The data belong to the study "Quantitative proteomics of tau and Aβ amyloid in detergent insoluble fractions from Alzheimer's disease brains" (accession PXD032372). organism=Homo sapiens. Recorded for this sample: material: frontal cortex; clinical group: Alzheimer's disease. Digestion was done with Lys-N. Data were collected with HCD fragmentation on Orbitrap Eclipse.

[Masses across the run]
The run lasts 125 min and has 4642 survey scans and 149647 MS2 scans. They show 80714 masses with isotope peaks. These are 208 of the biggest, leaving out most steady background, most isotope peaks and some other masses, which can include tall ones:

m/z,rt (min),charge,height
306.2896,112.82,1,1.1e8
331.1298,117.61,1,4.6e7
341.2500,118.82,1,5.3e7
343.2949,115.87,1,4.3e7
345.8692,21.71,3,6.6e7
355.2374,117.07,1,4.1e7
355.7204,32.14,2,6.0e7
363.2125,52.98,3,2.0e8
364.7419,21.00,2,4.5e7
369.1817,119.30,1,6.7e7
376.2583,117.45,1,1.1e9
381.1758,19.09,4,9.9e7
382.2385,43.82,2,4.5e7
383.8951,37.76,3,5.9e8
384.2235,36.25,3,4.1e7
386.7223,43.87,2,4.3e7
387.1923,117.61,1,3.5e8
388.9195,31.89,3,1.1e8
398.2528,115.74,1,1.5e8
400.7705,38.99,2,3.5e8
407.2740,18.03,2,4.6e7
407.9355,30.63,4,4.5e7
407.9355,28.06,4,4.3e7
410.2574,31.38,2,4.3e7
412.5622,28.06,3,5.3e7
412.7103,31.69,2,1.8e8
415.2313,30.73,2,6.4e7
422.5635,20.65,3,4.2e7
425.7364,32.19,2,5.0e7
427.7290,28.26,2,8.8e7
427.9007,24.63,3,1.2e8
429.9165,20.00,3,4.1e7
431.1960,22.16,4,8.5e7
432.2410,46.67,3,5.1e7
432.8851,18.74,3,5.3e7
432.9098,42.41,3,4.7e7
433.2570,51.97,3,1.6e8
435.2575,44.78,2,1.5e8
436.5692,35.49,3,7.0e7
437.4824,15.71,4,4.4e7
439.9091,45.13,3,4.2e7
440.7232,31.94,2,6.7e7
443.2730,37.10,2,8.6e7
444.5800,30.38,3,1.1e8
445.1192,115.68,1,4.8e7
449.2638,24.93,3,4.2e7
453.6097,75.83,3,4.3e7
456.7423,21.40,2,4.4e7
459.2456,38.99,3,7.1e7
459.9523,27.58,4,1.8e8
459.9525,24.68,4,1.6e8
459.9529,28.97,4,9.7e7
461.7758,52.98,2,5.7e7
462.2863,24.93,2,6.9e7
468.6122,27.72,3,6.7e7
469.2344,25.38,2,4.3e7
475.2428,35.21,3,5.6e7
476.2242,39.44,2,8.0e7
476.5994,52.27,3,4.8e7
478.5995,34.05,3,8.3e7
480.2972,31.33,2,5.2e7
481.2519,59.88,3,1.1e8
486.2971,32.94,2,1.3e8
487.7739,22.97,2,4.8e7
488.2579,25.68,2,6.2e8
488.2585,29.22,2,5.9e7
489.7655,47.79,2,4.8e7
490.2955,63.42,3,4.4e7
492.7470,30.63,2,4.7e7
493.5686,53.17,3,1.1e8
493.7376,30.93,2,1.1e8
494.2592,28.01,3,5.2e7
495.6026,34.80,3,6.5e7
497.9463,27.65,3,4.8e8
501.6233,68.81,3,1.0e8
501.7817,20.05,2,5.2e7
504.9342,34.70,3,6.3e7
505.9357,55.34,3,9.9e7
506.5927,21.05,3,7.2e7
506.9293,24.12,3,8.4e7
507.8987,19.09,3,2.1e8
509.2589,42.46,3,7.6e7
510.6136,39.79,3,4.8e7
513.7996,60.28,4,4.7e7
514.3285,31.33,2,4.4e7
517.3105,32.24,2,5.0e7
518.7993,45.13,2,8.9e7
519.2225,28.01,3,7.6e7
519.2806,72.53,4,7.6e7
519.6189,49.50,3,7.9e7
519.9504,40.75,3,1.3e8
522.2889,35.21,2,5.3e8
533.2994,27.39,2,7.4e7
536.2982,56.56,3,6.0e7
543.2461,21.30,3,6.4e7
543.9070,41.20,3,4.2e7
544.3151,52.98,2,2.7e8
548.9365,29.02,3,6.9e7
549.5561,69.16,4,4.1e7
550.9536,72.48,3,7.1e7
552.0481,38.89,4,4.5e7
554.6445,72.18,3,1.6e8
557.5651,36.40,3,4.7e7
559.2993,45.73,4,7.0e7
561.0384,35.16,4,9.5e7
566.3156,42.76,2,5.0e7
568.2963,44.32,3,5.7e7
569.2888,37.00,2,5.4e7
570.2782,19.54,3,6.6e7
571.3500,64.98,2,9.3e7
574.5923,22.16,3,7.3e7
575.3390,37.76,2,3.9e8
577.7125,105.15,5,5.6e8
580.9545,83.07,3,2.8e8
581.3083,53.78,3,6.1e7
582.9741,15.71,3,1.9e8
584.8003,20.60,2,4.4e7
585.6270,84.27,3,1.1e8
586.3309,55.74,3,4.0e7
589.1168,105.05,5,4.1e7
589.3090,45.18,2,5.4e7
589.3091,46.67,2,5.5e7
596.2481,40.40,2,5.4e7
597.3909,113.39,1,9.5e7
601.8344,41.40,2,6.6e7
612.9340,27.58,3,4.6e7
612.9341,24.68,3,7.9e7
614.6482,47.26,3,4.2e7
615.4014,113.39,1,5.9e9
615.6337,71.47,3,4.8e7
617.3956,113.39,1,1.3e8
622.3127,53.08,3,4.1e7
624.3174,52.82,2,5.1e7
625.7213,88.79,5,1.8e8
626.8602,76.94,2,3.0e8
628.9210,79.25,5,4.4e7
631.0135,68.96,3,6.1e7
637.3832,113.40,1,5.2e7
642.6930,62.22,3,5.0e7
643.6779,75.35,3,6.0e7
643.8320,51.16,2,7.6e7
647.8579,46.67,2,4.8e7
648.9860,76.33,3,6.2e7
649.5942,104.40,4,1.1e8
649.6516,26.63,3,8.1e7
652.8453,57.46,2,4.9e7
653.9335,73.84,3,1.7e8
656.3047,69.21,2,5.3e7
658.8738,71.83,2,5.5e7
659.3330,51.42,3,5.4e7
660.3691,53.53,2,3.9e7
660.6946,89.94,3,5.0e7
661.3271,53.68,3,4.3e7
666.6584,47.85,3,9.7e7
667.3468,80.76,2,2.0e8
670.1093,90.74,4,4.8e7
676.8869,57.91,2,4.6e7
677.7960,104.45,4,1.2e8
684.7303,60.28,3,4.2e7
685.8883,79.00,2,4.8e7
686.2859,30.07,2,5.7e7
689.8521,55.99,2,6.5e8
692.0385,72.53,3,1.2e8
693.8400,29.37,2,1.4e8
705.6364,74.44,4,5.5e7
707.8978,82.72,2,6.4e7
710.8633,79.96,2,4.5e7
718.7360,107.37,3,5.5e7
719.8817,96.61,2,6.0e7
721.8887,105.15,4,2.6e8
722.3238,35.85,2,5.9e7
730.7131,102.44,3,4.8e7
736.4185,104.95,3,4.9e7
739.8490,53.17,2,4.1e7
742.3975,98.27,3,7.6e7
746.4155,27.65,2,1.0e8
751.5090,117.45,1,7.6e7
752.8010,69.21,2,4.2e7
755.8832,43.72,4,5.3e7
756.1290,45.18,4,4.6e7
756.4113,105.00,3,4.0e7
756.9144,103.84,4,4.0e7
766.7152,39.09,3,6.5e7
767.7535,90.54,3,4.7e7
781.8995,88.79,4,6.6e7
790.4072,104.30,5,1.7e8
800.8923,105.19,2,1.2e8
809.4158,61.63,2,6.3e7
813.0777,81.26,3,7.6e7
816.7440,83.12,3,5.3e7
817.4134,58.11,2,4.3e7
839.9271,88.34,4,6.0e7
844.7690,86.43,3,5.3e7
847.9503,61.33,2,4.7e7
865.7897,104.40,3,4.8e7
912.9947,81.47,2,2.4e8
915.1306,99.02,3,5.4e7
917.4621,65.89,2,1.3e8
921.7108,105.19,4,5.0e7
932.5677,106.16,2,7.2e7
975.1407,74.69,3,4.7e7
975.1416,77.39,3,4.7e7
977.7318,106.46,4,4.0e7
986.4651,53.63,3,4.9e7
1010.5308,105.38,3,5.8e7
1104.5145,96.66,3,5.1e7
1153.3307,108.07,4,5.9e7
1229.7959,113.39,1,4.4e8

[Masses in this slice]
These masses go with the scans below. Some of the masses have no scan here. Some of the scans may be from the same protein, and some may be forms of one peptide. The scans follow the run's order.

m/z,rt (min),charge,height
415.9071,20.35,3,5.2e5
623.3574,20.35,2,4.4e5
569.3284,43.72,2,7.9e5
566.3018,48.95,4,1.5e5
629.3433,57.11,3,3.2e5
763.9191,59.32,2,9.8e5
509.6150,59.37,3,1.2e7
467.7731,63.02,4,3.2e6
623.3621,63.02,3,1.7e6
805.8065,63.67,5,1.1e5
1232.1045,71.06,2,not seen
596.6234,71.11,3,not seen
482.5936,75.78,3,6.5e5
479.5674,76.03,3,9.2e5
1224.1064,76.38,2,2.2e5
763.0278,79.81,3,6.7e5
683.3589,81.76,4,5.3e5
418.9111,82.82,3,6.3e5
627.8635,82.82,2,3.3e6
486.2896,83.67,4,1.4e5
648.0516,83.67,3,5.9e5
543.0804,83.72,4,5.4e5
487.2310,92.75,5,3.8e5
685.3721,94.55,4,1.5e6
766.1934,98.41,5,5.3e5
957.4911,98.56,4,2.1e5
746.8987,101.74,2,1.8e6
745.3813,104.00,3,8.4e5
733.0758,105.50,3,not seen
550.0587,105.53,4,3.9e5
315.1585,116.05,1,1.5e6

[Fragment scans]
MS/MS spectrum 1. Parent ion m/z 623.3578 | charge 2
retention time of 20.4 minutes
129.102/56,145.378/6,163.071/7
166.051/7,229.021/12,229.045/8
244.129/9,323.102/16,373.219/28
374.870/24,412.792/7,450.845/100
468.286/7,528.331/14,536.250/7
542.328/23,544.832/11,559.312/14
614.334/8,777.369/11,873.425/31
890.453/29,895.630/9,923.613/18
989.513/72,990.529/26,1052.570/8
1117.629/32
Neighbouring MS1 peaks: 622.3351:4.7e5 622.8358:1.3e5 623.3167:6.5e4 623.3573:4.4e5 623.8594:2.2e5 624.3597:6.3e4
Leading candidate: KKVIRNIAC(+57.02)SG
Confidence: 0.99
Runners-up: none in contention
From: Glycogen phosphorylase, brain form (PYGB, P11216)
Peaks accounted for:
129.102/56 <?>,145.378/6 <?>,163.071/7 <y2>
166.051/7 <?>,229.021/12 <?>,229.045/8 <?>
244.129/9 <?>,323.102/16 <y3>,373.219/28 <?>
374.870/24 <?>,412.792/7 <?>,450.845/100 <?>
468.286/7 <?>,528.331/14 <?>,536.250/7 <?>
542.328/23 <b9++>,544.832/11 <?>,559.312/14 <y10++>
614.334/8 <?>,777.369/11 <y7>,873.425/31 <y8-NH3>
890.453/29 <y8>,895.630/9 <?>,923.613/18 <b8>
989.513/72 <y9>,990.529/26 <?>,1052.570/8 <?>
1117.629/32 <?>

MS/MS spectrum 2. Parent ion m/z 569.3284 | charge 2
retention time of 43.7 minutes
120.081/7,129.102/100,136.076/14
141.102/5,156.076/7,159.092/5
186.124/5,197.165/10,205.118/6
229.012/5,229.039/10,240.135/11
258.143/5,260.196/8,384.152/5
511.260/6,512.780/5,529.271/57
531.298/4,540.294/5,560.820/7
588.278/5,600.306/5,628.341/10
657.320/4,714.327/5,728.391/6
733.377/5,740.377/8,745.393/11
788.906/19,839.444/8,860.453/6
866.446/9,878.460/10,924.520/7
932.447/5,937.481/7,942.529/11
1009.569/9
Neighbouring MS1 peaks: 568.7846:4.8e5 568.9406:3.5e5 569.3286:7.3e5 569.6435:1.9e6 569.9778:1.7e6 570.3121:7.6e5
Leading candidate: KGIVSYTEKL
Confidence: 0.99
Runners-up: none in contention
From: Prolyl endopeptidase-like (PREPL, Q4J6C6)
Peaks accounted for:
120.081/7 <?>,129.102/100 <?>,136.076/14 <imm(Y)>
141.102/5 <?>,156.076/7 <?>,159.092/5 <?>
186.124/5 <b2>,197.165/10 <?>,205.118/6 <?>
229.012/5 <?>,229.039/10 <?>,240.135/11 <?>
258.143/5 <?>,260.196/8 <y2>,384.152/5 <?>
511.260/6 <?>,512.780/5 <?>,529.271/57 <?>
531.298/4 <?>,540.294/5 <?>,560.820/7 <p-NH3++>
588.278/5 <?>,600.306/5 <?>,628.341/10 <?>
657.320/4 <?>,714.327/5 <?>,728.391/6 <?>
733.377/5 <?>,740.377/8 <y6>,745.393/11 <?>
788.906/19 <?>,839.444/8 <y7>,860.453/6 <b8-H2O>
866.446/9 <?>,878.460/10 <b8>,924.520/7 <?>
932.447/5 <?>,937.481/7 <?>,942.529/11 <?>
1009.569/9 <y9>
Probable second peptide in the scan: KIGSLDNITHVPGGGNK, charge 3, m/z 569.64; its peaks: y6 529.271, y7 628.341, b7 728.391, y9 866.446, b9 942.529

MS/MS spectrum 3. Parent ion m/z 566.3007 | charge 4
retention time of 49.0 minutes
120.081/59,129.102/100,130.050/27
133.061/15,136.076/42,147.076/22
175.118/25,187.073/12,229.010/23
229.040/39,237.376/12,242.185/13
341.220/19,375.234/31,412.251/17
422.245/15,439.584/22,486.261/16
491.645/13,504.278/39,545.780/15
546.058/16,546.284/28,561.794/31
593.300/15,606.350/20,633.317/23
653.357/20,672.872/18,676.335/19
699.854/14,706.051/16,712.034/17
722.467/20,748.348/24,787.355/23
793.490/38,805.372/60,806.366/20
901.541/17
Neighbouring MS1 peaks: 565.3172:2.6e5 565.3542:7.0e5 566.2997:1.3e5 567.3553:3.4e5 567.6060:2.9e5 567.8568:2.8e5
Leading candidate: KELKPTKPM(+15.99)QFLGDEETVR
Confidence: 0.90
Runners-up: none in contention
From: Phosphoglycerate mutase 2 (PGAM2, P15259)
Peaks accounted for:
120.081/59 <imm(F)>,129.102/100 <?>,130.050/27 <?>
133.061/15 <?>,136.076/42 <?>,147.076/22 <?>
175.118/25 <y1>,187.073/12 <?>,229.010/23 <?>
229.040/39 <?>,237.376/12 <?>,242.185/13 <?>
341.220/19 <?>,375.234/31 <y3>,412.251/17 <?>
422.245/15 <?>,439.584/22 <?>,486.261/16 <y4-H2O>
491.645/13 <?>,504.278/39 <y4>,545.780/15 <?>
546.058/16 <?>,546.284/28 <?>,561.794/31 <p-H2O++++>
593.300/15 <?>,606.350/20 <?>,633.317/23 <y5>
653.357/20 <?>,672.872/18 <b11++>,676.335/19 <?>
699.854/14 <?>,706.051/16 <?>,712.034/17 <y18+++>
722.467/20 <?>,748.348/24 <y6>,787.355/23 <y7-H2O>
793.490/38 <?>,805.372/60 <y7>,806.366/20 <?>
901.541/17 <?>

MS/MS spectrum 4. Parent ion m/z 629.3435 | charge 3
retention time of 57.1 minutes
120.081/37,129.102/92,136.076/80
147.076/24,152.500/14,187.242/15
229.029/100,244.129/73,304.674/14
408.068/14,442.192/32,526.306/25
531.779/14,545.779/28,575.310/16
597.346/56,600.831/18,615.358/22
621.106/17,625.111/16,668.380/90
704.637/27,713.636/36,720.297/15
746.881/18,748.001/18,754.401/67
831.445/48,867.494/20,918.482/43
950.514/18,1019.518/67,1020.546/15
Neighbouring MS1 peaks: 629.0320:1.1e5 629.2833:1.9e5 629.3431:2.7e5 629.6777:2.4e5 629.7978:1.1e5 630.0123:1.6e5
Leading candidate: KALPDTQITSYAATLHR
Confidence: 0.90
Runners-up: none in contention
From: Hyccin 2 (HYCC2, Q8IXS8)
Peaks accounted for:
120.081/37 <?>,129.102/92 <?>,136.076/80 <imm(Y)>
147.076/24 <?>,152.500/14 <?>,187.242/15 <?>
229.029/100 <?>,244.129/73 <int(AAT)>,304.674/14 <b6-H2O++>
408.068/14 <?>,442.192/32 <int(PDTQ)>,526.306/25 <y4>
531.779/14 <?>,545.779/28 <?>,575.310/16 <?>
597.346/56 <y5>,600.831/18 <?>,615.358/22 <?>
621.106/17 <?>,625.111/16 <?>,668.380/90 <y6>
704.637/27 <?>,713.636/36 <?>,720.297/15 <?>
746.881/18 <?>,748.001/18 <?>,754.401/67 <b7>
831.445/48 <y7>,867.494/20 <b8>,918.482/43 <y8>
950.514/18 <b9-H2O>,1019.518/67 <y9>,1020.546/15 <?>

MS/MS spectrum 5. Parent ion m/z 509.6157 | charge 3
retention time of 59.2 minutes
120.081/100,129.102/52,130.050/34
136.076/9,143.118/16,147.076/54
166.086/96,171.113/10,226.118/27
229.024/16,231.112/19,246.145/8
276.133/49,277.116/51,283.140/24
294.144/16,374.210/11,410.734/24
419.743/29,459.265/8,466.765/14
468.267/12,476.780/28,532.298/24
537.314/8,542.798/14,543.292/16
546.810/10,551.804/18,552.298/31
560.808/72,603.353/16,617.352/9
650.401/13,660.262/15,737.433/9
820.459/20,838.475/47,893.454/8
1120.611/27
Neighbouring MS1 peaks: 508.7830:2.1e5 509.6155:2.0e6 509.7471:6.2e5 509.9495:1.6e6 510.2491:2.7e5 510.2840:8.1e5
Leading candidate: KVATHLSTPQGLQF
Confidence: 0.99
Runners-up: none in contention
From: Tenascin-R (TNR, Q92752)
Peaks accounted for:
120.081/100 <imm(F)>,129.102/52 <?>,130.050/34 <?>
136.076/9 <?>,143.118/16 <int(VA-CO)>,147.076/54 <?>
166.086/96 <y1>,171.113/10 <int(VA)>,226.118/27 <int(PQ)>
229.024/16 <?>,231.112/19 <?>,246.145/8 <?>
276.133/49 <y2-H2O>,277.116/51 <y2-NH3>,283.140/24 <int(PQG)>
294.144/16 <y2>,374.210/11 <?>,410.734/24 <b8-H2O++>
419.743/29 <b8++>,459.265/8 <b9-H2O++>,466.765/14 <?>
468.267/12 <b9++>,476.780/28 <?>,532.298/24 <b10++>
537.314/8 <b5>,542.798/14 <?>,543.292/16 <?>
546.810/10 <?>,551.804/18 <b11-H2O++>,552.298/31 <b11-NH3++>
560.808/72 <b11++>,603.353/16 <?>,617.352/9 <b12++>
650.401/13 <b6>,660.262/15 <?>,737.433/9 <b7>
820.459/20 <b8-H2O>,838.475/47 <b8>,893.454/8 <?>
1120.611/27 <b11>

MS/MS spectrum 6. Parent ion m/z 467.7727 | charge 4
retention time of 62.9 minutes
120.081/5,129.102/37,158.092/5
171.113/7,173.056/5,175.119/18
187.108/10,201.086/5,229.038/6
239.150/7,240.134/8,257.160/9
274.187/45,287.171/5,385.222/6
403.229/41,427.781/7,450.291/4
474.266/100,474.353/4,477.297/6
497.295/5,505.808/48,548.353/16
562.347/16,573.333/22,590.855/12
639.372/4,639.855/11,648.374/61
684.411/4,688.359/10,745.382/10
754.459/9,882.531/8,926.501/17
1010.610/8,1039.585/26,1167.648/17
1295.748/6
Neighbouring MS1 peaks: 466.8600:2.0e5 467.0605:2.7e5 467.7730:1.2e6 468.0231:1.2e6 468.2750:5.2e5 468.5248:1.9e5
Leading candidate: KQISVRGLAGLGDVAEVR
Confidence: 0.99
Runners-up: none in contention
From: Glycogen phosphorylase, brain form (PYGB, P11216)
Peaks accounted for:
120.081/5 <b2-H2O++>,129.102/37 <?>,158.092/5 <y1-NH3>
171.113/7 <int(GL)>,173.056/5 <int(GD)>,175.119/18 <y1>
187.108/10 <int(SV)>,201.086/5 <int(AE)>,229.038/6 <?>
239.150/7 <b2-H2O>,240.134/8 <b2-NH3>,257.160/9 <b2>
274.187/45 <y2>,287.171/5 <y5++>,385.222/6 <y3-H2O>
403.229/41 <y3>,427.781/7 <?>,450.291/4 <?>
474.266/100 <y4>,474.353/4 <?>,477.297/6 <b9++>
497.295/5 <b10-NH3++>,505.808/48 <b10++>,548.353/16 <?>
562.347/16 <b11++>,573.333/22 <y5>,590.855/12 <b12++>
639.372/4 <b13-H2O++>,639.855/11 <b13-NH3++>,648.374/61 <b13++>
684.411/4 <?>,688.359/10 <y6>,745.382/10 <y7>
754.459/9 <?>,882.531/8 <?>,926.501/17 <?>
1010.610/8 <b10>,1039.585/26 <?>,1167.648/17 <?>
1295.748/6 <b13>

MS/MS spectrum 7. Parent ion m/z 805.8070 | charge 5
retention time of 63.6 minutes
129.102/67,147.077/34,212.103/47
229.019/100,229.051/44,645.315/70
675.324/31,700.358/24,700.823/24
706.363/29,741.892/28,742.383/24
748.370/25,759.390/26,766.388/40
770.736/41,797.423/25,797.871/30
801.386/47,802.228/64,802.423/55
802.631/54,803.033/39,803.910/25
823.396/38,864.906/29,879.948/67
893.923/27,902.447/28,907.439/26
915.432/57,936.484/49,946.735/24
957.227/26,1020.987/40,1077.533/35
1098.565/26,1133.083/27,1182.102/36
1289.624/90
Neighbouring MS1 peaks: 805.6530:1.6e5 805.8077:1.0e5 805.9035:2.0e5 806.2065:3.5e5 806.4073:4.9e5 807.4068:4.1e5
Leading candidate: KEAIAEHAKDTGEGYQTPNIILDIQPGGNHVIEDSHK
Confidence: 0.60
Runners-up: none in contention
From: Prolyl endopeptidase-like (PREPL, Q4J6C6), if the peptide is right
Peaks accounted for:
129.102/67 <y1-H2O>,147.077/34 <?>,212.103/47 <int(PGG)>
229.019/100 <?>,229.051/44 <?>,645.315/70 <y12++>
675.324/31 <?>,700.358/24 <y19+++>,700.823/24 <y13-NH3++>
706.363/29 <?>,741.892/28 <?>,742.383/24 <?>
748.370/25 <?>,759.390/26 <?>,766.388/40 <y21+++>
770.736/41 <?>,797.423/25 <?>,797.871/30 <?>
801.386/47 <?>,802.228/64 <?>,802.423/55 <?>
802.631/54 <?>,803.033/39 <?>,803.910/25 <?>
823.396/38 <y15++>,864.906/29 <b16++>,879.948/67 <y16++>
893.923/27 <?>,902.447/28 <?>,907.439/26 <?>
915.432/57 <b17++>,936.484/49 <y17++>,946.735/24 <?>
957.227/26 <?>,1020.987/40 <b19++>,1077.533/35 <b20++>
1098.565/26 <y20++>,1133.083/27 <?>,1182.102/36 <b22-NH3++>
1289.624/90 <y12>

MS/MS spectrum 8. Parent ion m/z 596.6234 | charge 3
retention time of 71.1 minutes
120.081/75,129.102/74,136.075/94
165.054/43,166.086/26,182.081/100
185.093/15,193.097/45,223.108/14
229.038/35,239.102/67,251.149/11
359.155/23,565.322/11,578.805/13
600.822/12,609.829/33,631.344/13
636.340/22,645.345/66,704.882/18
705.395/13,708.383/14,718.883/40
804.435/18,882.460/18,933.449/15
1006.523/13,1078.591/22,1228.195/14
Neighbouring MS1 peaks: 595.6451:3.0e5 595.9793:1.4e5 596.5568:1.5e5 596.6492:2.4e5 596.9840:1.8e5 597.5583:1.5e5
Leading candidate: none found

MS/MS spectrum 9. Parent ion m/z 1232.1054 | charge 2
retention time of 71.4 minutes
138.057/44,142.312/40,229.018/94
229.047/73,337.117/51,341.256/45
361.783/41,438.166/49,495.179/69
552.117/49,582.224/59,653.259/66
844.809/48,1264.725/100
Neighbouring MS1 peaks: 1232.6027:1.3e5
Leading candidate: KVIPAADLSQQISTAGTEASGTGNM(+15.99)
Confidence: 0.90
Runners-up: none in contention
From: Glycogen phosphorylase, brain form (PYGB, P11216)
Peaks accounted for:
138.057/44 <?>,142.312/40 <?>,229.018/94 <?>
229.047/73 <?>,337.117/51 <y3>,341.256/45 <b3>
361.783/41 <?>,438.166/49 <y4>,495.179/69 <y5>
552.117/49 <?>,582.224/59 <y6>,653.259/66 <y7>
844.809/48 <?>,1264.725/100 <b12>

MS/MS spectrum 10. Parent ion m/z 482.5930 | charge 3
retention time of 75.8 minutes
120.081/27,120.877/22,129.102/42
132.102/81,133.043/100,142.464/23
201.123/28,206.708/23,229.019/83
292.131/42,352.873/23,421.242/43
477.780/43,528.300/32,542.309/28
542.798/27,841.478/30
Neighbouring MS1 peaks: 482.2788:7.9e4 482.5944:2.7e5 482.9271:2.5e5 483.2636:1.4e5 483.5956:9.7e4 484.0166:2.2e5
Leading candidate: KKLN(+0.98)GLADLEAC(+57.02)I
Confidence: 0.90
Runners-up: none in contention
From: Prolyl endopeptidase-like (PREPL, Q4J6C6)
Peaks accounted for:
120.081/27 <?>,120.877/22 <?>,129.102/42 <b2++>
132.102/81 <y1>,133.043/100 <imm(C(cam))>,142.464/23 <?>
201.123/28 <?>,206.708/23 <?>,229.019/83 <?>
292.131/42 <y2>,352.873/23 <?>,421.242/43 <b8++>
477.780/43 <b9++>,528.300/32 <?>,542.309/28 <b10++>
542.798/27 <?>,841.478/30 <b8>

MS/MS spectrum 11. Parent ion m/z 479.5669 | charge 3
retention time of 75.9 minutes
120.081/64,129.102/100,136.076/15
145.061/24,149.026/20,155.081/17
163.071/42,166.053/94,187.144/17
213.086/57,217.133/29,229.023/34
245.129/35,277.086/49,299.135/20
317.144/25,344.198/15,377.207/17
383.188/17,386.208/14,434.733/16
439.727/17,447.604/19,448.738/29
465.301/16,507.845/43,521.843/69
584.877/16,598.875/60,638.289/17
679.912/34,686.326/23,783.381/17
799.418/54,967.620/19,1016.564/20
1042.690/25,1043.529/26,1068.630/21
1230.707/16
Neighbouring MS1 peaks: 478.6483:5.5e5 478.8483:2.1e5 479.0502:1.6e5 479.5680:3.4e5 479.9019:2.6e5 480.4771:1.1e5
Leading candidate: KGHEFSIPFVEM(+15.99)
Confidence: 0.90
Runners-up: none in contention
From: Tenascin-R (TNR, Q92752)
Peaks accounted for:
120.081/64 <imm(F)>,129.102/100 <?>,136.076/15 <?>
145.061/24 <?>,149.026/20 <?>,155.081/17 <?>
163.071/42 <?>,166.053/94 <y1>,187.144/17 <?>
213.086/57 <?>,217.133/29 <?>,229.023/34 <?>
245.129/35 <?>,277.086/49 <y2-H2O>,299.135/20 <?>
317.144/25 <?>,344.198/15 <int(PFV)>,377.207/17 <?>
383.188/17 <?>,386.208/14 <?>,434.733/16 <?>
439.727/17 <b8-H2O++>,447.604/19 <?>,448.738/29 <b8++>
465.301/16 <?>,507.845/43 <?>,521.843/69 <?>
584.877/16 <?>,598.875/60 <?>,638.289/17 <y5>
679.912/34 <?>,686.326/23 <b6>,783.381/17 <?>
799.418/54 <b7>,967.620/19 <?>,1016.564/20 <?>
1042.690/25 <?>,1043.529/26 <b9>,1068.630/21 <?>
1230.707/16 <?>

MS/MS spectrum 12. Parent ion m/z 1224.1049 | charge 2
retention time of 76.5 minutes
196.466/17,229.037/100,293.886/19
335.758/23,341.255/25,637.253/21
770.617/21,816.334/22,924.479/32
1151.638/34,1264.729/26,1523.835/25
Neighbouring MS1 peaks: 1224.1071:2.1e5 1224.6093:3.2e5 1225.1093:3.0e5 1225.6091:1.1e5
Against scan 9, this peptide measures about 16.00 Da lighter. Recurring here: that scan's b3 and b12. Moved by the same mass: that scan's y7 to 637.253.
Leading candidate: KVIPAADLSQQISTAGTEASGTGNM
Confidence: 0.60
Runners-up: none in contention
From: Glycogen phosphorylase, brain form (PYGB, P11216), if the peptide is right
Peaks accounted for:
196.466/17 <?>,229.037/100 <?>,293.886/19 <?>
335.758/23 <?>,341.255/25 <b3>,637.253/21 <y7>
770.617/21 <?>,816.334/22 <?>,924.479/32 <?>
1151.638/34 <b11>,1264.729/26 <b12>,1523.835/25 <b15>

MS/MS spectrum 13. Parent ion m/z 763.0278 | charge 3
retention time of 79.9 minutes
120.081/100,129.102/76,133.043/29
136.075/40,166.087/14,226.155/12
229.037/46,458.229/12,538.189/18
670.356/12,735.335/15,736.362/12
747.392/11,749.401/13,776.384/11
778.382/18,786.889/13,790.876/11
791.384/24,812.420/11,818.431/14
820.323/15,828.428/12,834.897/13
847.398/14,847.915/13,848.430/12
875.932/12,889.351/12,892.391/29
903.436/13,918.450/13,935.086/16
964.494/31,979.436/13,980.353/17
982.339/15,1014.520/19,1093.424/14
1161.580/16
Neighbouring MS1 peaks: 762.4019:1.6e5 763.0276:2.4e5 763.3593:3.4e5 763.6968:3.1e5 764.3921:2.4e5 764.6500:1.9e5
Leading candidate: KQAVDQISSGFFSPKEPDC(+57.02)F
Confidence: 0.90
Runners-up: none in contention
From: Glycogen phosphorylase, brain form (PYGB, P11216)
Peaks accounted for:
120.081/100 <b2-H2O++>,129.102/76 <?>,133.043/29 <imm(C(cam))>
136.075/40 <?>,166.087/14 <y1>,226.155/12 <?>
229.037/46 <?>,458.229/12 <?>,538.189/18 <y4>
670.356/12 <b6>,735.335/15 <?>,736.362/12 <?>
747.392/11 <?>,749.401/13 <?>,776.384/11 <?>
778.382/18 <?>,786.889/13 <?>,790.876/11 <?>
791.384/24 <?>,812.420/11 <?>,818.431/14 <?>
820.323/15 <?>,828.428/12 <?>,834.897/13 <?>
847.398/14 <?>,847.915/13 <?>,848.430/12 <?>
875.932/12 <?>,889.351/12 <?>,892.391/29 <y7>
903.436/13 <?>,918.450/13 <?>,935.086/16 <?>
964.494/31 <?>,979.436/13 <y8>,980.353/17 <?>
982.339/15 <?>,1014.520/19 <b10>,1093.424/14 <?>
1161.580/16 <b11>

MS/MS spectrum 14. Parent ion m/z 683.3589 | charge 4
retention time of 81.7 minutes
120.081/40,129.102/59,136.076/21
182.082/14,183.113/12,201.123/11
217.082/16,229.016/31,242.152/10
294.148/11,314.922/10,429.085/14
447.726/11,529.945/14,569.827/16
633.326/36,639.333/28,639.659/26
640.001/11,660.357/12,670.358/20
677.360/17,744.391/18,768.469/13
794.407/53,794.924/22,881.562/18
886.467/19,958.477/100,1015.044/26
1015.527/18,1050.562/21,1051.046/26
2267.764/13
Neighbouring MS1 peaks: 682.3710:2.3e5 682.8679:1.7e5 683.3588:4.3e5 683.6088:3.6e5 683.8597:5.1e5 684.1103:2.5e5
Leading candidate: KASGPIDHYRITFTPSSGIASEVTVP
Confidence: 0.60
Runners-up: none in contention
From: Tenascin-R (TNR, Q92752), if the peptide is right
Peaks accounted for:
120.081/40 <imm(F)>,129.102/59 <?>,136.076/21 <imm(Y)>
182.082/14 <?>,183.113/12 <b2-NH3>,201.123/11 <int(VT)>
217.082/16 <int(SE)>,229.016/31 <?>,242.152/10 <int(GIA)>
294.148/11 <?>,314.922/10 <?>,429.085/14 <?>
447.726/11 <?>,529.945/14 <b14+++>,569.827/16 <?>
633.326/36 <?>,639.333/28 <b18+++>,639.659/26 <?>
640.001/11 <?>,660.357/12 <?>,670.358/20 <b12++>
677.360/17 <?>,744.391/18 <?>,768.469/13 <?>
794.407/53 <b14++>,794.924/22 <?>,881.562/18 <?>
886.467/19 <b16++>,958.477/100 <b18++>,1015.044/26 <b19++>
1015.527/18 <?>,1050.562/21 <b20++>,1051.046/26 <?>
2267.764/13 <?>

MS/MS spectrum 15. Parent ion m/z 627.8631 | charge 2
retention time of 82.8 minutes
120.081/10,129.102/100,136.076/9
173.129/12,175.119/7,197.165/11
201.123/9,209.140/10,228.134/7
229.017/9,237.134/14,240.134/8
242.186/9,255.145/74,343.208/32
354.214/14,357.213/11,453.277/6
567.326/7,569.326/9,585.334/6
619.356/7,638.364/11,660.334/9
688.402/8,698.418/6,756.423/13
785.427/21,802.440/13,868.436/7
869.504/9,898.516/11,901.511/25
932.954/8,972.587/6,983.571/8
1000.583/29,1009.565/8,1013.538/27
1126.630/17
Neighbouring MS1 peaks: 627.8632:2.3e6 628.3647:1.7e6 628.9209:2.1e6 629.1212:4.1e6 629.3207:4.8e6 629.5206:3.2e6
Leading candidate: KLDLFANVVHV
Confidence: 0.99
Runners-up: none in contention
From: Isocitrate dehydrogenase [NAD] subunit beta, mitochondrial (IDH3B, O43837)
Peaks accounted for:
120.081/10 <imm(F)>,129.102/100 <?>,136.076/9 <?>
173.129/12 <?>,175.119/7 <?>,197.165/11 <?>
201.123/9 <?>,209.140/10 <?>,228.134/7 <?>
229.017/9 <?>,237.134/14 <y2-H2O>,240.134/8 <?>
242.186/9 <b2>,255.145/74 <y2>,343.208/32 <?>
354.214/14 <y3>,357.213/11 <b3>,453.277/6 <y4>
567.326/7 <y5>,569.326/9 <b10++>,585.334/6 <?>
619.356/7 <p-NH3++>,638.364/11 <y6>,660.334/9 <?>
688.402/8 <b6>,698.418/6 <?>,756.423/13 <?>
785.427/21 <y7>,802.440/13 <b7>,868.436/7 <?>
869.504/9 <?>,898.516/11 <y8>,901.511/25 <b8>
932.954/8 <?>,972.587/6 <a9>,983.571/8 <b9-NH3>
1000.583/29 <b9>,1009.565/8 <?>,1013.538/27 <y9>
1126.630/17 <y10>

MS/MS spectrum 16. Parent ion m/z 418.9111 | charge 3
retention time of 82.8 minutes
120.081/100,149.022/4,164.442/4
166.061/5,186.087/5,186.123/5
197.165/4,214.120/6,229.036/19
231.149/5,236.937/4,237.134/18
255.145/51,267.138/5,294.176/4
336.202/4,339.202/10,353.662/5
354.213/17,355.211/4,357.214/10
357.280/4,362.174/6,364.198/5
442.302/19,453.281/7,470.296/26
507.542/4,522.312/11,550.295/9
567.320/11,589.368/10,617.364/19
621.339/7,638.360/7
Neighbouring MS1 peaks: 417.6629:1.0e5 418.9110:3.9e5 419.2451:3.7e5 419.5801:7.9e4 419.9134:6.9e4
The same neutral mass as scan 15, in a different charge state and at about the same time. Recurring here: scan 15's b3, y2, y3, y4, y5 and y6.
Leading candidate: KLDLFANVVHV
Confidence: 0.99
Runners-up: none in contention
From: Isocitrate dehydrogenase [NAD] subunit beta, mitochondrial (IDH3B, O43837)
Peaks accounted for:
120.081/100 <imm(F)>,149.022/4 <?>,164.442/4 <?>
166.061/5 <?>,186.087/5 <int(AN)>,186.123/5 <int(NV-CO)>
197.165/4 <?>,214.120/6 <int(NV)>,229.036/19 <?>
231.149/5 <?>,236.937/4 <?>,237.134/18 <y2-H2O>
255.145/51 <y2>,267.138/5 <?>,294.176/4 <?>
336.202/4 <y3-H2O>,339.202/10 <b3-H2O>,353.662/5 <?>
354.213/17 <y3>,355.211/4 <?>,357.214/10 <b3>
357.280/4 <?>,362.174/6 <?>,364.198/5 <?>
442.302/19 <a4>,453.281/7 <y4>,470.296/26 <b4>
507.542/4 <?>,522.312/11 <?>,550.295/9 <y5-NH3>
567.320/11 <y5>,589.368/10 <a5>,617.364/19 <b5>
621.339/7 <y6-NH3>,638.360/7 <y6>

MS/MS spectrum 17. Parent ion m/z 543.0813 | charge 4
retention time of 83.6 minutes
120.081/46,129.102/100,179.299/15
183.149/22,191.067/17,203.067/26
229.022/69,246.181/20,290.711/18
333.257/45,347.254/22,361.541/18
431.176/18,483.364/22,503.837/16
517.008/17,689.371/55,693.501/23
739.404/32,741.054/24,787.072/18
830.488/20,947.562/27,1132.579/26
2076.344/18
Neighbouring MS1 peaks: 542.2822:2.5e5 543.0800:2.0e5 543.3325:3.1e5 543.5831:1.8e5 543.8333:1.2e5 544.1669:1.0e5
Leading candidate: KKLLPLVSDEVFIRDVAKV
Confidence: 0.90
Runners-up: none in contention
From: Glycogen phosphorylase, brain form (PYGB, P11216)
Peaks accounted for:
120.081/46 <imm(F)>,129.102/100 <b2++>,179.299/15 <?>
183.149/22 <?>,191.067/17 <?>,203.067/26 <int(SD)>
229.022/69 <?>,246.181/20 <y2>,290.711/18 <b5++>
333.257/45 <?>,347.254/22 <b6++>,361.541/18 <?>
431.176/18 <int(VSDE)>,483.364/22 <b4>,503.837/16 <?>
517.008/17 <?>,689.371/55 <y12++>,693.501/23 <b6>
739.404/32 <?>,741.054/24 <?>,787.072/18 <?>
830.488/20 <?>,947.562/27 <y8>,1132.579/26 <?>
2076.344/18 <?>

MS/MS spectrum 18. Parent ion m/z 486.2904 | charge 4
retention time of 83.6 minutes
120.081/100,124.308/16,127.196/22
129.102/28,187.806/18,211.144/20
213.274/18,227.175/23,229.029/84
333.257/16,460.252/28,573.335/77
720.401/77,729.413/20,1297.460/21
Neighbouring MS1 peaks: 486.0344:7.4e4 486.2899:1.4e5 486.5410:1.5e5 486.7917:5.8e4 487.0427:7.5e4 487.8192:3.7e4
Leading candidate: KKLLPLVSDEVFIRDVA
Confidence: 0.90
Runners-up: none in contention
From: Glycogen phosphorylase, brain form (PYGB, P11216)
Peaks accounted for:
120.081/100 <imm(F)>,124.308/16 <?>,127.196/22 <?>
129.102/28 <b2++>,187.806/18 <?>,211.144/20 <int(LP)>
213.274/18 <?>,227.175/23 <int(LL)>,229.029/84 <?>
333.257/16 <?>,460.252/28 <y4>,573.335/77 <y5>
720.401/77 <y6>,729.413/20 <?>,1297.460/21 <?>

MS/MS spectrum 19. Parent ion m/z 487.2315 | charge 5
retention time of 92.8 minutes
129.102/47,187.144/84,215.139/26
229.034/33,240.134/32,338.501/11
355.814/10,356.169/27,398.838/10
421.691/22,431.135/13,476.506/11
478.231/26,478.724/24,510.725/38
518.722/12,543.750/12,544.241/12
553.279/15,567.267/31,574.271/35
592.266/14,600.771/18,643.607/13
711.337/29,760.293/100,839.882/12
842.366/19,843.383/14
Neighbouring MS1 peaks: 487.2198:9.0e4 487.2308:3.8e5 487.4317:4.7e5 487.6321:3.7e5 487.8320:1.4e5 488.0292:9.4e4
Leading candidate: KEPDC(+57.02)FKDIVNMLMHHDRF
Confidence: 0.90
Runners-up: none in contention
From: Glycogen phosphorylase, brain form (PYGB, P11216)
Peaks accounted for:
129.102/47 <?>,187.144/84 <?>,215.139/26 <?>
229.034/33 <?>,240.134/32 <b2-H2O>,338.501/11 <?>
355.814/10 <?>,356.169/27 <y5++>,398.838/10 <?>
421.691/22 <y6++>,431.135/13 <?>,476.506/11 <?>
478.231/26 <y7++>,478.724/24 <?>,510.725/38 <b8++>
518.722/12 <?>,543.750/12 <y8++>,544.241/12 <?>
553.279/15 <?>,567.267/31 <b9++>,574.271/35 <y4>
592.266/14 <y9-NH3++>,600.771/18 <y9++>,643.607/13 <?>
711.337/29 <y5>,760.293/100 <b6-NH3>,839.882/12 <?>
842.366/19 <y6>,843.383/14 <?>

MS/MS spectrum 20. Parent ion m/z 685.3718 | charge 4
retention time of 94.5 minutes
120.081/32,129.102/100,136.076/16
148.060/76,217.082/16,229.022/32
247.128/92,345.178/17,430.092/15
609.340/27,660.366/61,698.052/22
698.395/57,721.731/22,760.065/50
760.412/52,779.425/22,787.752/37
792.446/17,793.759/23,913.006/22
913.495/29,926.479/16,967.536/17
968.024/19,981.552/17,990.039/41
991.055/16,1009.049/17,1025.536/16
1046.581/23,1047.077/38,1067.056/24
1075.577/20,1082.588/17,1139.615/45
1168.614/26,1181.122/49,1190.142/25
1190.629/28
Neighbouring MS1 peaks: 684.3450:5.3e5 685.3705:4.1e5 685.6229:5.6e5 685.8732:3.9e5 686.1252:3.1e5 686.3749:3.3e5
Leading candidate: KTN(+0.98)GITPRRWLLLC(+57.02)NPGLADTIVE
Confidence: 0.80
Runners-up: none in contention
From: Glycogen phosphorylase, brain form (PYGB, P11216), if the peptide is right
Peaks accounted for:
120.081/32 <?>,129.102/100 <?>,136.076/16 <?>
148.060/76 <y1>,217.082/16 <int(TN(+0.98))>,229.022/32 <?>
247.128/92 <y2>,345.178/17 <b3>,430.092/15 <?>
609.340/27 <?>,660.366/61 <b17+++>,698.052/22 <b18+++>
698.395/57 <?>,721.731/22 <b19+++>,760.065/50 <b20+++>
760.412/52 <y7>,779.425/22 <?>,787.752/37 <?>
792.446/17 <?>,793.759/23 <b21+++>,913.006/22 <b15++>
913.495/29 <p+++>,926.479/16 <y16-H2O++>,967.536/17 <?>
968.024/19 <?>,981.552/17 <?>,990.039/41 <b17++>
991.055/16 <?>,1009.049/17 <?>,1025.536/16 <?>
1046.581/23 <b18++>,1047.077/38 <b18++ M+1>,1067.056/24 <?>
1075.577/20 <?>,1082.588/17 <?>,1139.615/45 <b20++>
1168.614/26 <?>,1181.122/49 <b21-H2O++>,1190.142/25 <b21++>
1190.629/28 <?>

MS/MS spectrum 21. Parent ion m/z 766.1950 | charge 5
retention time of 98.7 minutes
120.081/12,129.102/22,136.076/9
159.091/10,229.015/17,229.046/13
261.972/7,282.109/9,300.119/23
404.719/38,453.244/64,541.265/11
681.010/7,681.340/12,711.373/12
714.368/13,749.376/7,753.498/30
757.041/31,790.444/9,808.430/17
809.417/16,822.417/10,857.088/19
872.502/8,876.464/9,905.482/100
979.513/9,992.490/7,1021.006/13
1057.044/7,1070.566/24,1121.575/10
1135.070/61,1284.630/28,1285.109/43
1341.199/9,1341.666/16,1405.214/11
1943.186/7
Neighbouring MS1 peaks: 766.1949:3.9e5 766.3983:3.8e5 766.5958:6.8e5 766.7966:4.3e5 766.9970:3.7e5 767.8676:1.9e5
Leading candidate: KFSSDRTITEYAREIWGVEPSDLQIPPPNIPRD
Confidence: 0.90
Runners-up: none in contention
From: Glycogen phosphorylase, brain form (PYGB, P11216)
Peaks accounted for:
120.081/12 <imm(F)>,129.102/22 <?>,136.076/9 <imm(Y)>
159.091/10 <imm(W)>,229.015/17 <?>,229.046/13 <?>
261.972/7 <?>,282.109/9 <int(PSD-H2O)>,300.119/23 <int(PSD)>
404.719/38 <y7++>,453.244/64 <y8++>,541.265/11 <int(PSDLQ)>
681.010/7 <b17+++>,681.340/12 <b17+++ M+1>,711.373/12 <y6>
714.368/13 <?>,749.376/7 <?>,753.498/30 <?>
757.041/31 <b19+++>,790.444/9 <?>,808.430/17 <y7>
809.417/16 <?>,822.417/10 <b7>,857.088/19 <?>
872.502/8 <?>,876.464/9 <?>,905.482/100 <y8>
979.513/9 <?>,992.490/7 <b16++>,1021.006/13 <b17++>
1057.044/7 <?>,1070.566/24 <b18++>,1121.575/10 <?>
1135.070/61 <b19++>,1284.630/28 <b22++>,1285.109/43 <?>
1341.199/9 <?>,1341.666/16 <?>,1405.214/11 <b24++>
1943.186/7 <?>

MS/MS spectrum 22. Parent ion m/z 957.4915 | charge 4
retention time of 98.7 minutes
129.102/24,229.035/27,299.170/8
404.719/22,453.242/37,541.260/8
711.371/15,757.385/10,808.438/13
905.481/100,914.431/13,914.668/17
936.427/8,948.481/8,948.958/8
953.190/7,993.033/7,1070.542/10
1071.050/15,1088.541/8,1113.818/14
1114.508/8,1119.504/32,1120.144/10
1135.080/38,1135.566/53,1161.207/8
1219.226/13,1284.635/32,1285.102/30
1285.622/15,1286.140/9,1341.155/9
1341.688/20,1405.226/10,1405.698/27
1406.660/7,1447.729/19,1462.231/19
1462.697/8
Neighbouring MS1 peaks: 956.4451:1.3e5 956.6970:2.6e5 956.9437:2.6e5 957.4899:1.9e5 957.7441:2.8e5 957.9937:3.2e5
Same neutral mass as scan 21, in a different charge state and at about the same time. Shared peaks include that scan's b18++, b19++, b22++, y6, y7, y7++, y8 and y8++.
Leading candidate: KFSSDRTITEYAREIWGVEPSDLQIPPPNIPRD
Confidence: 0.60
Runners-up: none in contention
From: Glycogen phosphorylase, brain form (PYGB, P11216), if the peptide is right
Peaks accounted for:
129.102/24 <?>,229.035/27 <?>,299.170/8 <?>
404.719/22 <y7++>,453.242/37 <y8++>,541.260/8 <int(PSDLQ)>
711.371/15 <y6>,757.385/10 <?>,808.438/13 <y7>
905.481/100 <y8>,914.431/13 <?>,914.668/17 <?>
936.427/8 <?>,948.481/8 <?>,948.958/8 <?>
953.190/7 <?>,993.033/7 <?>,1070.542/10 <b18++>
1071.050/15 <b18++ M+1>,1088.541/8 <?>,1113.818/14 <?>
1114.508/8 <?>,1119.504/32 <?>,1120.144/10 <?>
1135.080/38 <b19++>,1135.566/53 <?>,1161.207/8 <?>
1219.226/13 <?>,1284.635/32 <b22++>,1285.102/30 <?>
1285.622/15 <?>,1286.140/9 <?>,1341.155/9 <b23++>
1341.688/20 <?>,1405.226/10 <?>,1405.698/27 <?>
1406.660/7 <?>,1447.729/19 <?>,1462.231/19 <?>
1462.697/8 <?>

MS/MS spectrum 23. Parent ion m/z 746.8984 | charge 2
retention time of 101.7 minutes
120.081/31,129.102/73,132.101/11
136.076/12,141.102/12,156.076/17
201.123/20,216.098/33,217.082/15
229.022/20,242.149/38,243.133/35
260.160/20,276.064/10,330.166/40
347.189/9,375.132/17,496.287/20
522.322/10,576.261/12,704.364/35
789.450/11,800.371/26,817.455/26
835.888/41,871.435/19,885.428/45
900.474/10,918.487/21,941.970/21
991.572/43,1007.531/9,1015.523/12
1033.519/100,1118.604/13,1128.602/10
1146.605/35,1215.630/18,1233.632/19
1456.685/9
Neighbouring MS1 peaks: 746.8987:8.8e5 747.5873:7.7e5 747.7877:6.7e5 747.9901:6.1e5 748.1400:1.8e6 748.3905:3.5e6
Leading candidate: KIGEEFLTDLSQL
Confidence: 0.99
Runners-up: none in contention
From: Glycogen phosphorylase, brain form (PYGB, P11216)
Peaks accounted for:
120.081/31 <imm(F)>,129.102/73 <?>,132.101/11 <y1>
136.076/12 <?>,141.102/12 <?>,156.076/17 <?>
201.123/20 <int(LS)>,216.098/33 <int(SQ)>,217.082/15 <int(TD)>
229.022/20 <?>,242.149/38 <y2-H2O>,243.133/35 <y2-NH3>
260.160/20 <y2>,276.064/10 <?>,330.166/40 <y3-NH3>
347.189/9 <y3>,375.132/17 <?>,496.287/20 <?>
522.322/10 <?>,576.261/12 <?>,704.364/35 <b6>
789.450/11 <y7>,800.371/26 <?>,817.455/26 <b7>
835.888/41 <?>,871.435/19 <?>,885.428/45 <?>
900.474/10 <b8-H2O>,918.487/21 <b8>,941.970/21 <?>
991.572/43 <?>,1007.531/9 <?>,1015.523/12 <b9-H2O>
1033.519/100 <b9>,1118.604/13 <a10>,1128.602/10 <b10-H2O>
1146.605/35 <b10>,1215.630/18 <b11-H2O>,1233.632/19 <b11>
1456.685/9 <?>

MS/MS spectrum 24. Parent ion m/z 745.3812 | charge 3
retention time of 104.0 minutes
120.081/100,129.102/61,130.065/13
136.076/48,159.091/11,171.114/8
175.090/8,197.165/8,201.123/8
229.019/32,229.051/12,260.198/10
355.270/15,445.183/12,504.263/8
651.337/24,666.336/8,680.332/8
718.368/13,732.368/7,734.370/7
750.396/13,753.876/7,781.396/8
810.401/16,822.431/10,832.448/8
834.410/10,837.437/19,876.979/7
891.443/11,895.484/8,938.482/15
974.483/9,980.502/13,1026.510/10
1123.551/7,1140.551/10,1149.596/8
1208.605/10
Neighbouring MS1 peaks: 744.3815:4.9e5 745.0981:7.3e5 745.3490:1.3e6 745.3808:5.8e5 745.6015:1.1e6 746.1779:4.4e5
Leading candidate: KFLYEELGLDSTSVFEDLK as its M+1 isotope
Confidence: 0.99
Runners-up: none in contention
From: Prolyl endopeptidase-like (PREPL, Q4J6C6)
Peaks accounted for:
120.081/100 <imm(F)>,129.102/61 <y1-H2O>,130.065/13 <?>
136.076/48 <imm(Y)>,159.091/11 <?>,171.114/8 <int(LG)>
175.090/8 <?>,197.165/8 <?>,201.123/8 <?>
229.019/32 <?>,229.051/12 <?>,260.198/10 <y2>
355.270/15 <?>,445.183/12 <?>,504.263/8 <y4>
651.337/24 <y5>,666.336/8 <?>,680.332/8 <?>
718.368/13 <?>,732.368/7 <?>,734.370/7 <?>
750.396/13 <y6>,753.876/7 <?>,781.396/8 <?>
810.401/16 <b6>,822.431/10 <?>,832.448/8 <?>
834.410/10 <?>,837.437/19 <y7>,876.979/7 <?>
891.443/11 <?>,895.484/8 <?>,938.482/15 <y8>
974.483/9 <?>,980.502/13 <b8>,1026.510/10 <?>
1123.551/7 <?>,1140.551/10 <y10>,1149.596/8 <?>
1208.605/10 <b10>

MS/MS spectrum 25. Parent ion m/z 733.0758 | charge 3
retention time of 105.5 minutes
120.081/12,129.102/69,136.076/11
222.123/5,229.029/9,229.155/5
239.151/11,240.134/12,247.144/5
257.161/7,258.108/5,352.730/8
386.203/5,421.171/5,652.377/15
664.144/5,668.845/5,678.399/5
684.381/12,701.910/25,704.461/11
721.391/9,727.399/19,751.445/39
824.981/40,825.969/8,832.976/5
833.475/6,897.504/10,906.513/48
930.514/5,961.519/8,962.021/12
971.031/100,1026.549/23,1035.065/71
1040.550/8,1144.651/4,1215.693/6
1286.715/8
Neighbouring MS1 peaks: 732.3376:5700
Leading candidate: KQEYFVVAATLQDIIRRF
Confidence: 0.90
Runners-up: none in contention
From: Glycogen phosphorylase, brain form (PYGB, P11216) (or a close relative)
Peaks accounted for:
120.081/12 <b2-H2O++>,129.102/69 <?>,136.076/11 <imm(Y)>
222.123/5 <?>,229.029/9 <?>,229.155/5 <?>
239.151/11 <b2-H2O>,240.134/12 <b2-NH3>,247.144/5 <int(FV)>
257.161/7 <b2>,258.108/5 <int(QE)>,352.730/8 <y5++>
386.203/5 <b3>,421.171/5 <int(QEY)>,652.377/15 <y11++>
664.144/5 <?>,668.845/5 <?>,678.399/5 <?>
684.381/12 <?>,701.910/25 <y12++>,704.461/11 <y5>
721.391/9 <?>,727.399/19 <p-NH3+++>,751.445/39 <y13++>
824.981/40 <y14++>,825.969/8 <?>,832.976/5 <?>
833.475/6 <?>,897.504/10 <y15-H2O++>,906.513/48 <y15++>
930.514/5 <y7-NH3>,961.519/8 <?>,962.021/12 <y16-H2O++>
971.031/100 <y16++>,1026.549/23 <y17-NH3++>,1035.065/71 <y17++>
1040.550/8 <?>,1144.651/4 <y9-NH3>,1215.693/6 <y10-NH3>
1286.715/8 <y11-NH3>

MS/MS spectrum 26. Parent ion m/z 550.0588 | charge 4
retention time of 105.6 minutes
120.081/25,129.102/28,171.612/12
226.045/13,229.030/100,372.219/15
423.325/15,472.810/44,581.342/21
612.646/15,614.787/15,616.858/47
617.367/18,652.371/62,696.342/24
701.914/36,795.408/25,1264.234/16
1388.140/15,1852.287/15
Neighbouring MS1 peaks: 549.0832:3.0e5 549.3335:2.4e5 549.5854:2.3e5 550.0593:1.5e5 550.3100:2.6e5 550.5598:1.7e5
Leading candidate: KQEYFVVAATLQDIIRRF
Confidence: 0.90
Runners-up: none in contention
From: Glycogen phosphorylase, brain form (PYGB, P11216) (or a close relative)
Peaks accounted for:
120.081/25 <imm(F)>,129.102/28 <?>,171.612/12 <?>
226.045/13 <?>,229.030/100 <?>,372.219/15 <?>
423.325/15 <?>,472.810/44 <?>,581.342/21 <y9++>
612.646/15 <?>,614.787/15 <?>,616.858/47 <y10++>
617.367/18 <?>,652.371/62 <y11++>,696.342/24 <b5>
701.914/36 <y12++>,795.408/25 <b6>,1264.234/16 <?>
1388.140/15 <?>,1852.287/15 <?>

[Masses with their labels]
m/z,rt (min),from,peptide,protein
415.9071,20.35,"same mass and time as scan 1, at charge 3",KKVIRNIAC(+57.02)SG,PYGB
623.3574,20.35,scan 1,KKVIRNIAC(+57.02)SG,PYGB
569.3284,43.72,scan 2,KGIVSYTEKL,PREPL
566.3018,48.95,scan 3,KELKPTKPM(+15.99)QFLGDEETVR,PGAM2
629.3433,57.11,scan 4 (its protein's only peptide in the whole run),KALPDTQITSYAATLHR,HYCC2 (rests on one peptide)
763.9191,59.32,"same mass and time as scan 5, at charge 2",KVATHLSTPQGLQF,TNR
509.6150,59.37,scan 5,KVATHLSTPQGLQF,TNR
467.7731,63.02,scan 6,KQISVRGLAGLGDVAEVR,PYGB
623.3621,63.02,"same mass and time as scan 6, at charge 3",KQISVRGLAGLGDVAEVR,PYGB
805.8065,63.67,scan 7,KEAIAEHAKDTGEGYQTPNIILDIQPGGNHVIEDSHK (uncertain),"PREPL, if the peptide is right"
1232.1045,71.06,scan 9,KVIPAADLSQQISTAGTEASGTGNM(+15.99),PYGB
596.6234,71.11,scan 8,unknown,-
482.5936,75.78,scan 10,KKLN(+0.98)GLADLEAC(+57.02)I,PREPL
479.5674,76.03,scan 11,KGHEFSIPFVEM(+15.99),TNR
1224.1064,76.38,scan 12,KVIPAADLSQQISTAGTEASGTGNM (uncertain),"PYGB, if the peptide is right"
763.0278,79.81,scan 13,KQAVDQISSGFFSPKEPDC(+57.02)F,PYGB
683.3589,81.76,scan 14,KASGPIDHYRITFTPSSGIASEVTVP (uncertain),"TNR, if the peptide is right"
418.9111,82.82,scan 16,KLDLFANVVHV,IDH3B
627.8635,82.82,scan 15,KLDLFANVVHV,IDH3B
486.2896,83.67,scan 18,KKLLPLVSDEVFIRDVA,PYGB
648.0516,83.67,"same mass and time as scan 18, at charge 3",KKLLPLVSDEVFIRDVA,PYGB
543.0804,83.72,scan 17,KKLLPLVSDEVFIRDVAKV,PYGB
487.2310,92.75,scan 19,KEPDC(+57.02)FKDIVNMLMHHDRF,PYGB
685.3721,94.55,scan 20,KTN(+0.98)GITPRRWLLLC(+57.02)NPGLADTIVE (uncertain),"PYGB, if the peptide is right"
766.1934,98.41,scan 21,KFSSDRTITEYAREIWGVEPSDLQIPPPNIPRD,PYGB
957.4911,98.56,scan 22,KFSSDRTITEYAREIWGVEPSDLQIPPPNIPRD (uncertain),"PYGB, if the peptide is right"
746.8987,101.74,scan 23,KIGEEFLTDLSQL,PYGB
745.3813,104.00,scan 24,KFLYEELGLDSTSVFEDLK as its M+1 isotope,PREPL
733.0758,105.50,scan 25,KQEYFVVAATLQDIIRRF,PYGB (or a close relative)
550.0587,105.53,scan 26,KQEYFVVAATLQDIIRRF,PYGB (or a close relative)
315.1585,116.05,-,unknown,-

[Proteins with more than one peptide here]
- Scans 1, 6, 9, 13, 17, 18, 19, 21, 23, 25 and 26: 10 peptides of Glycogen phosphorylase, brain form (PYGB, P11216). These scans cover residues 12-29, 295-312, 507-538, 656-680, 740-772 and 800-843 of its 843 residues. 1 of the peptides could also come from a close relative. Scans 12, 20 and 22 may belong here too.
- Scans 2, 10 and 24: 3 peptides of Prolyl endopeptidase-like (PREPL, Q4J6C6). These scans cover residues 527-539, 651-660 and 704-722 of its 727 residues. Scan 7 may belong here too.
- Scans 5 and 11: 2 peptides of Tenascin-R (TNR, Q92752). These scans cover residues 410-423 and 1327-1338 of its 1358 residues. Scan 14 may belong here too.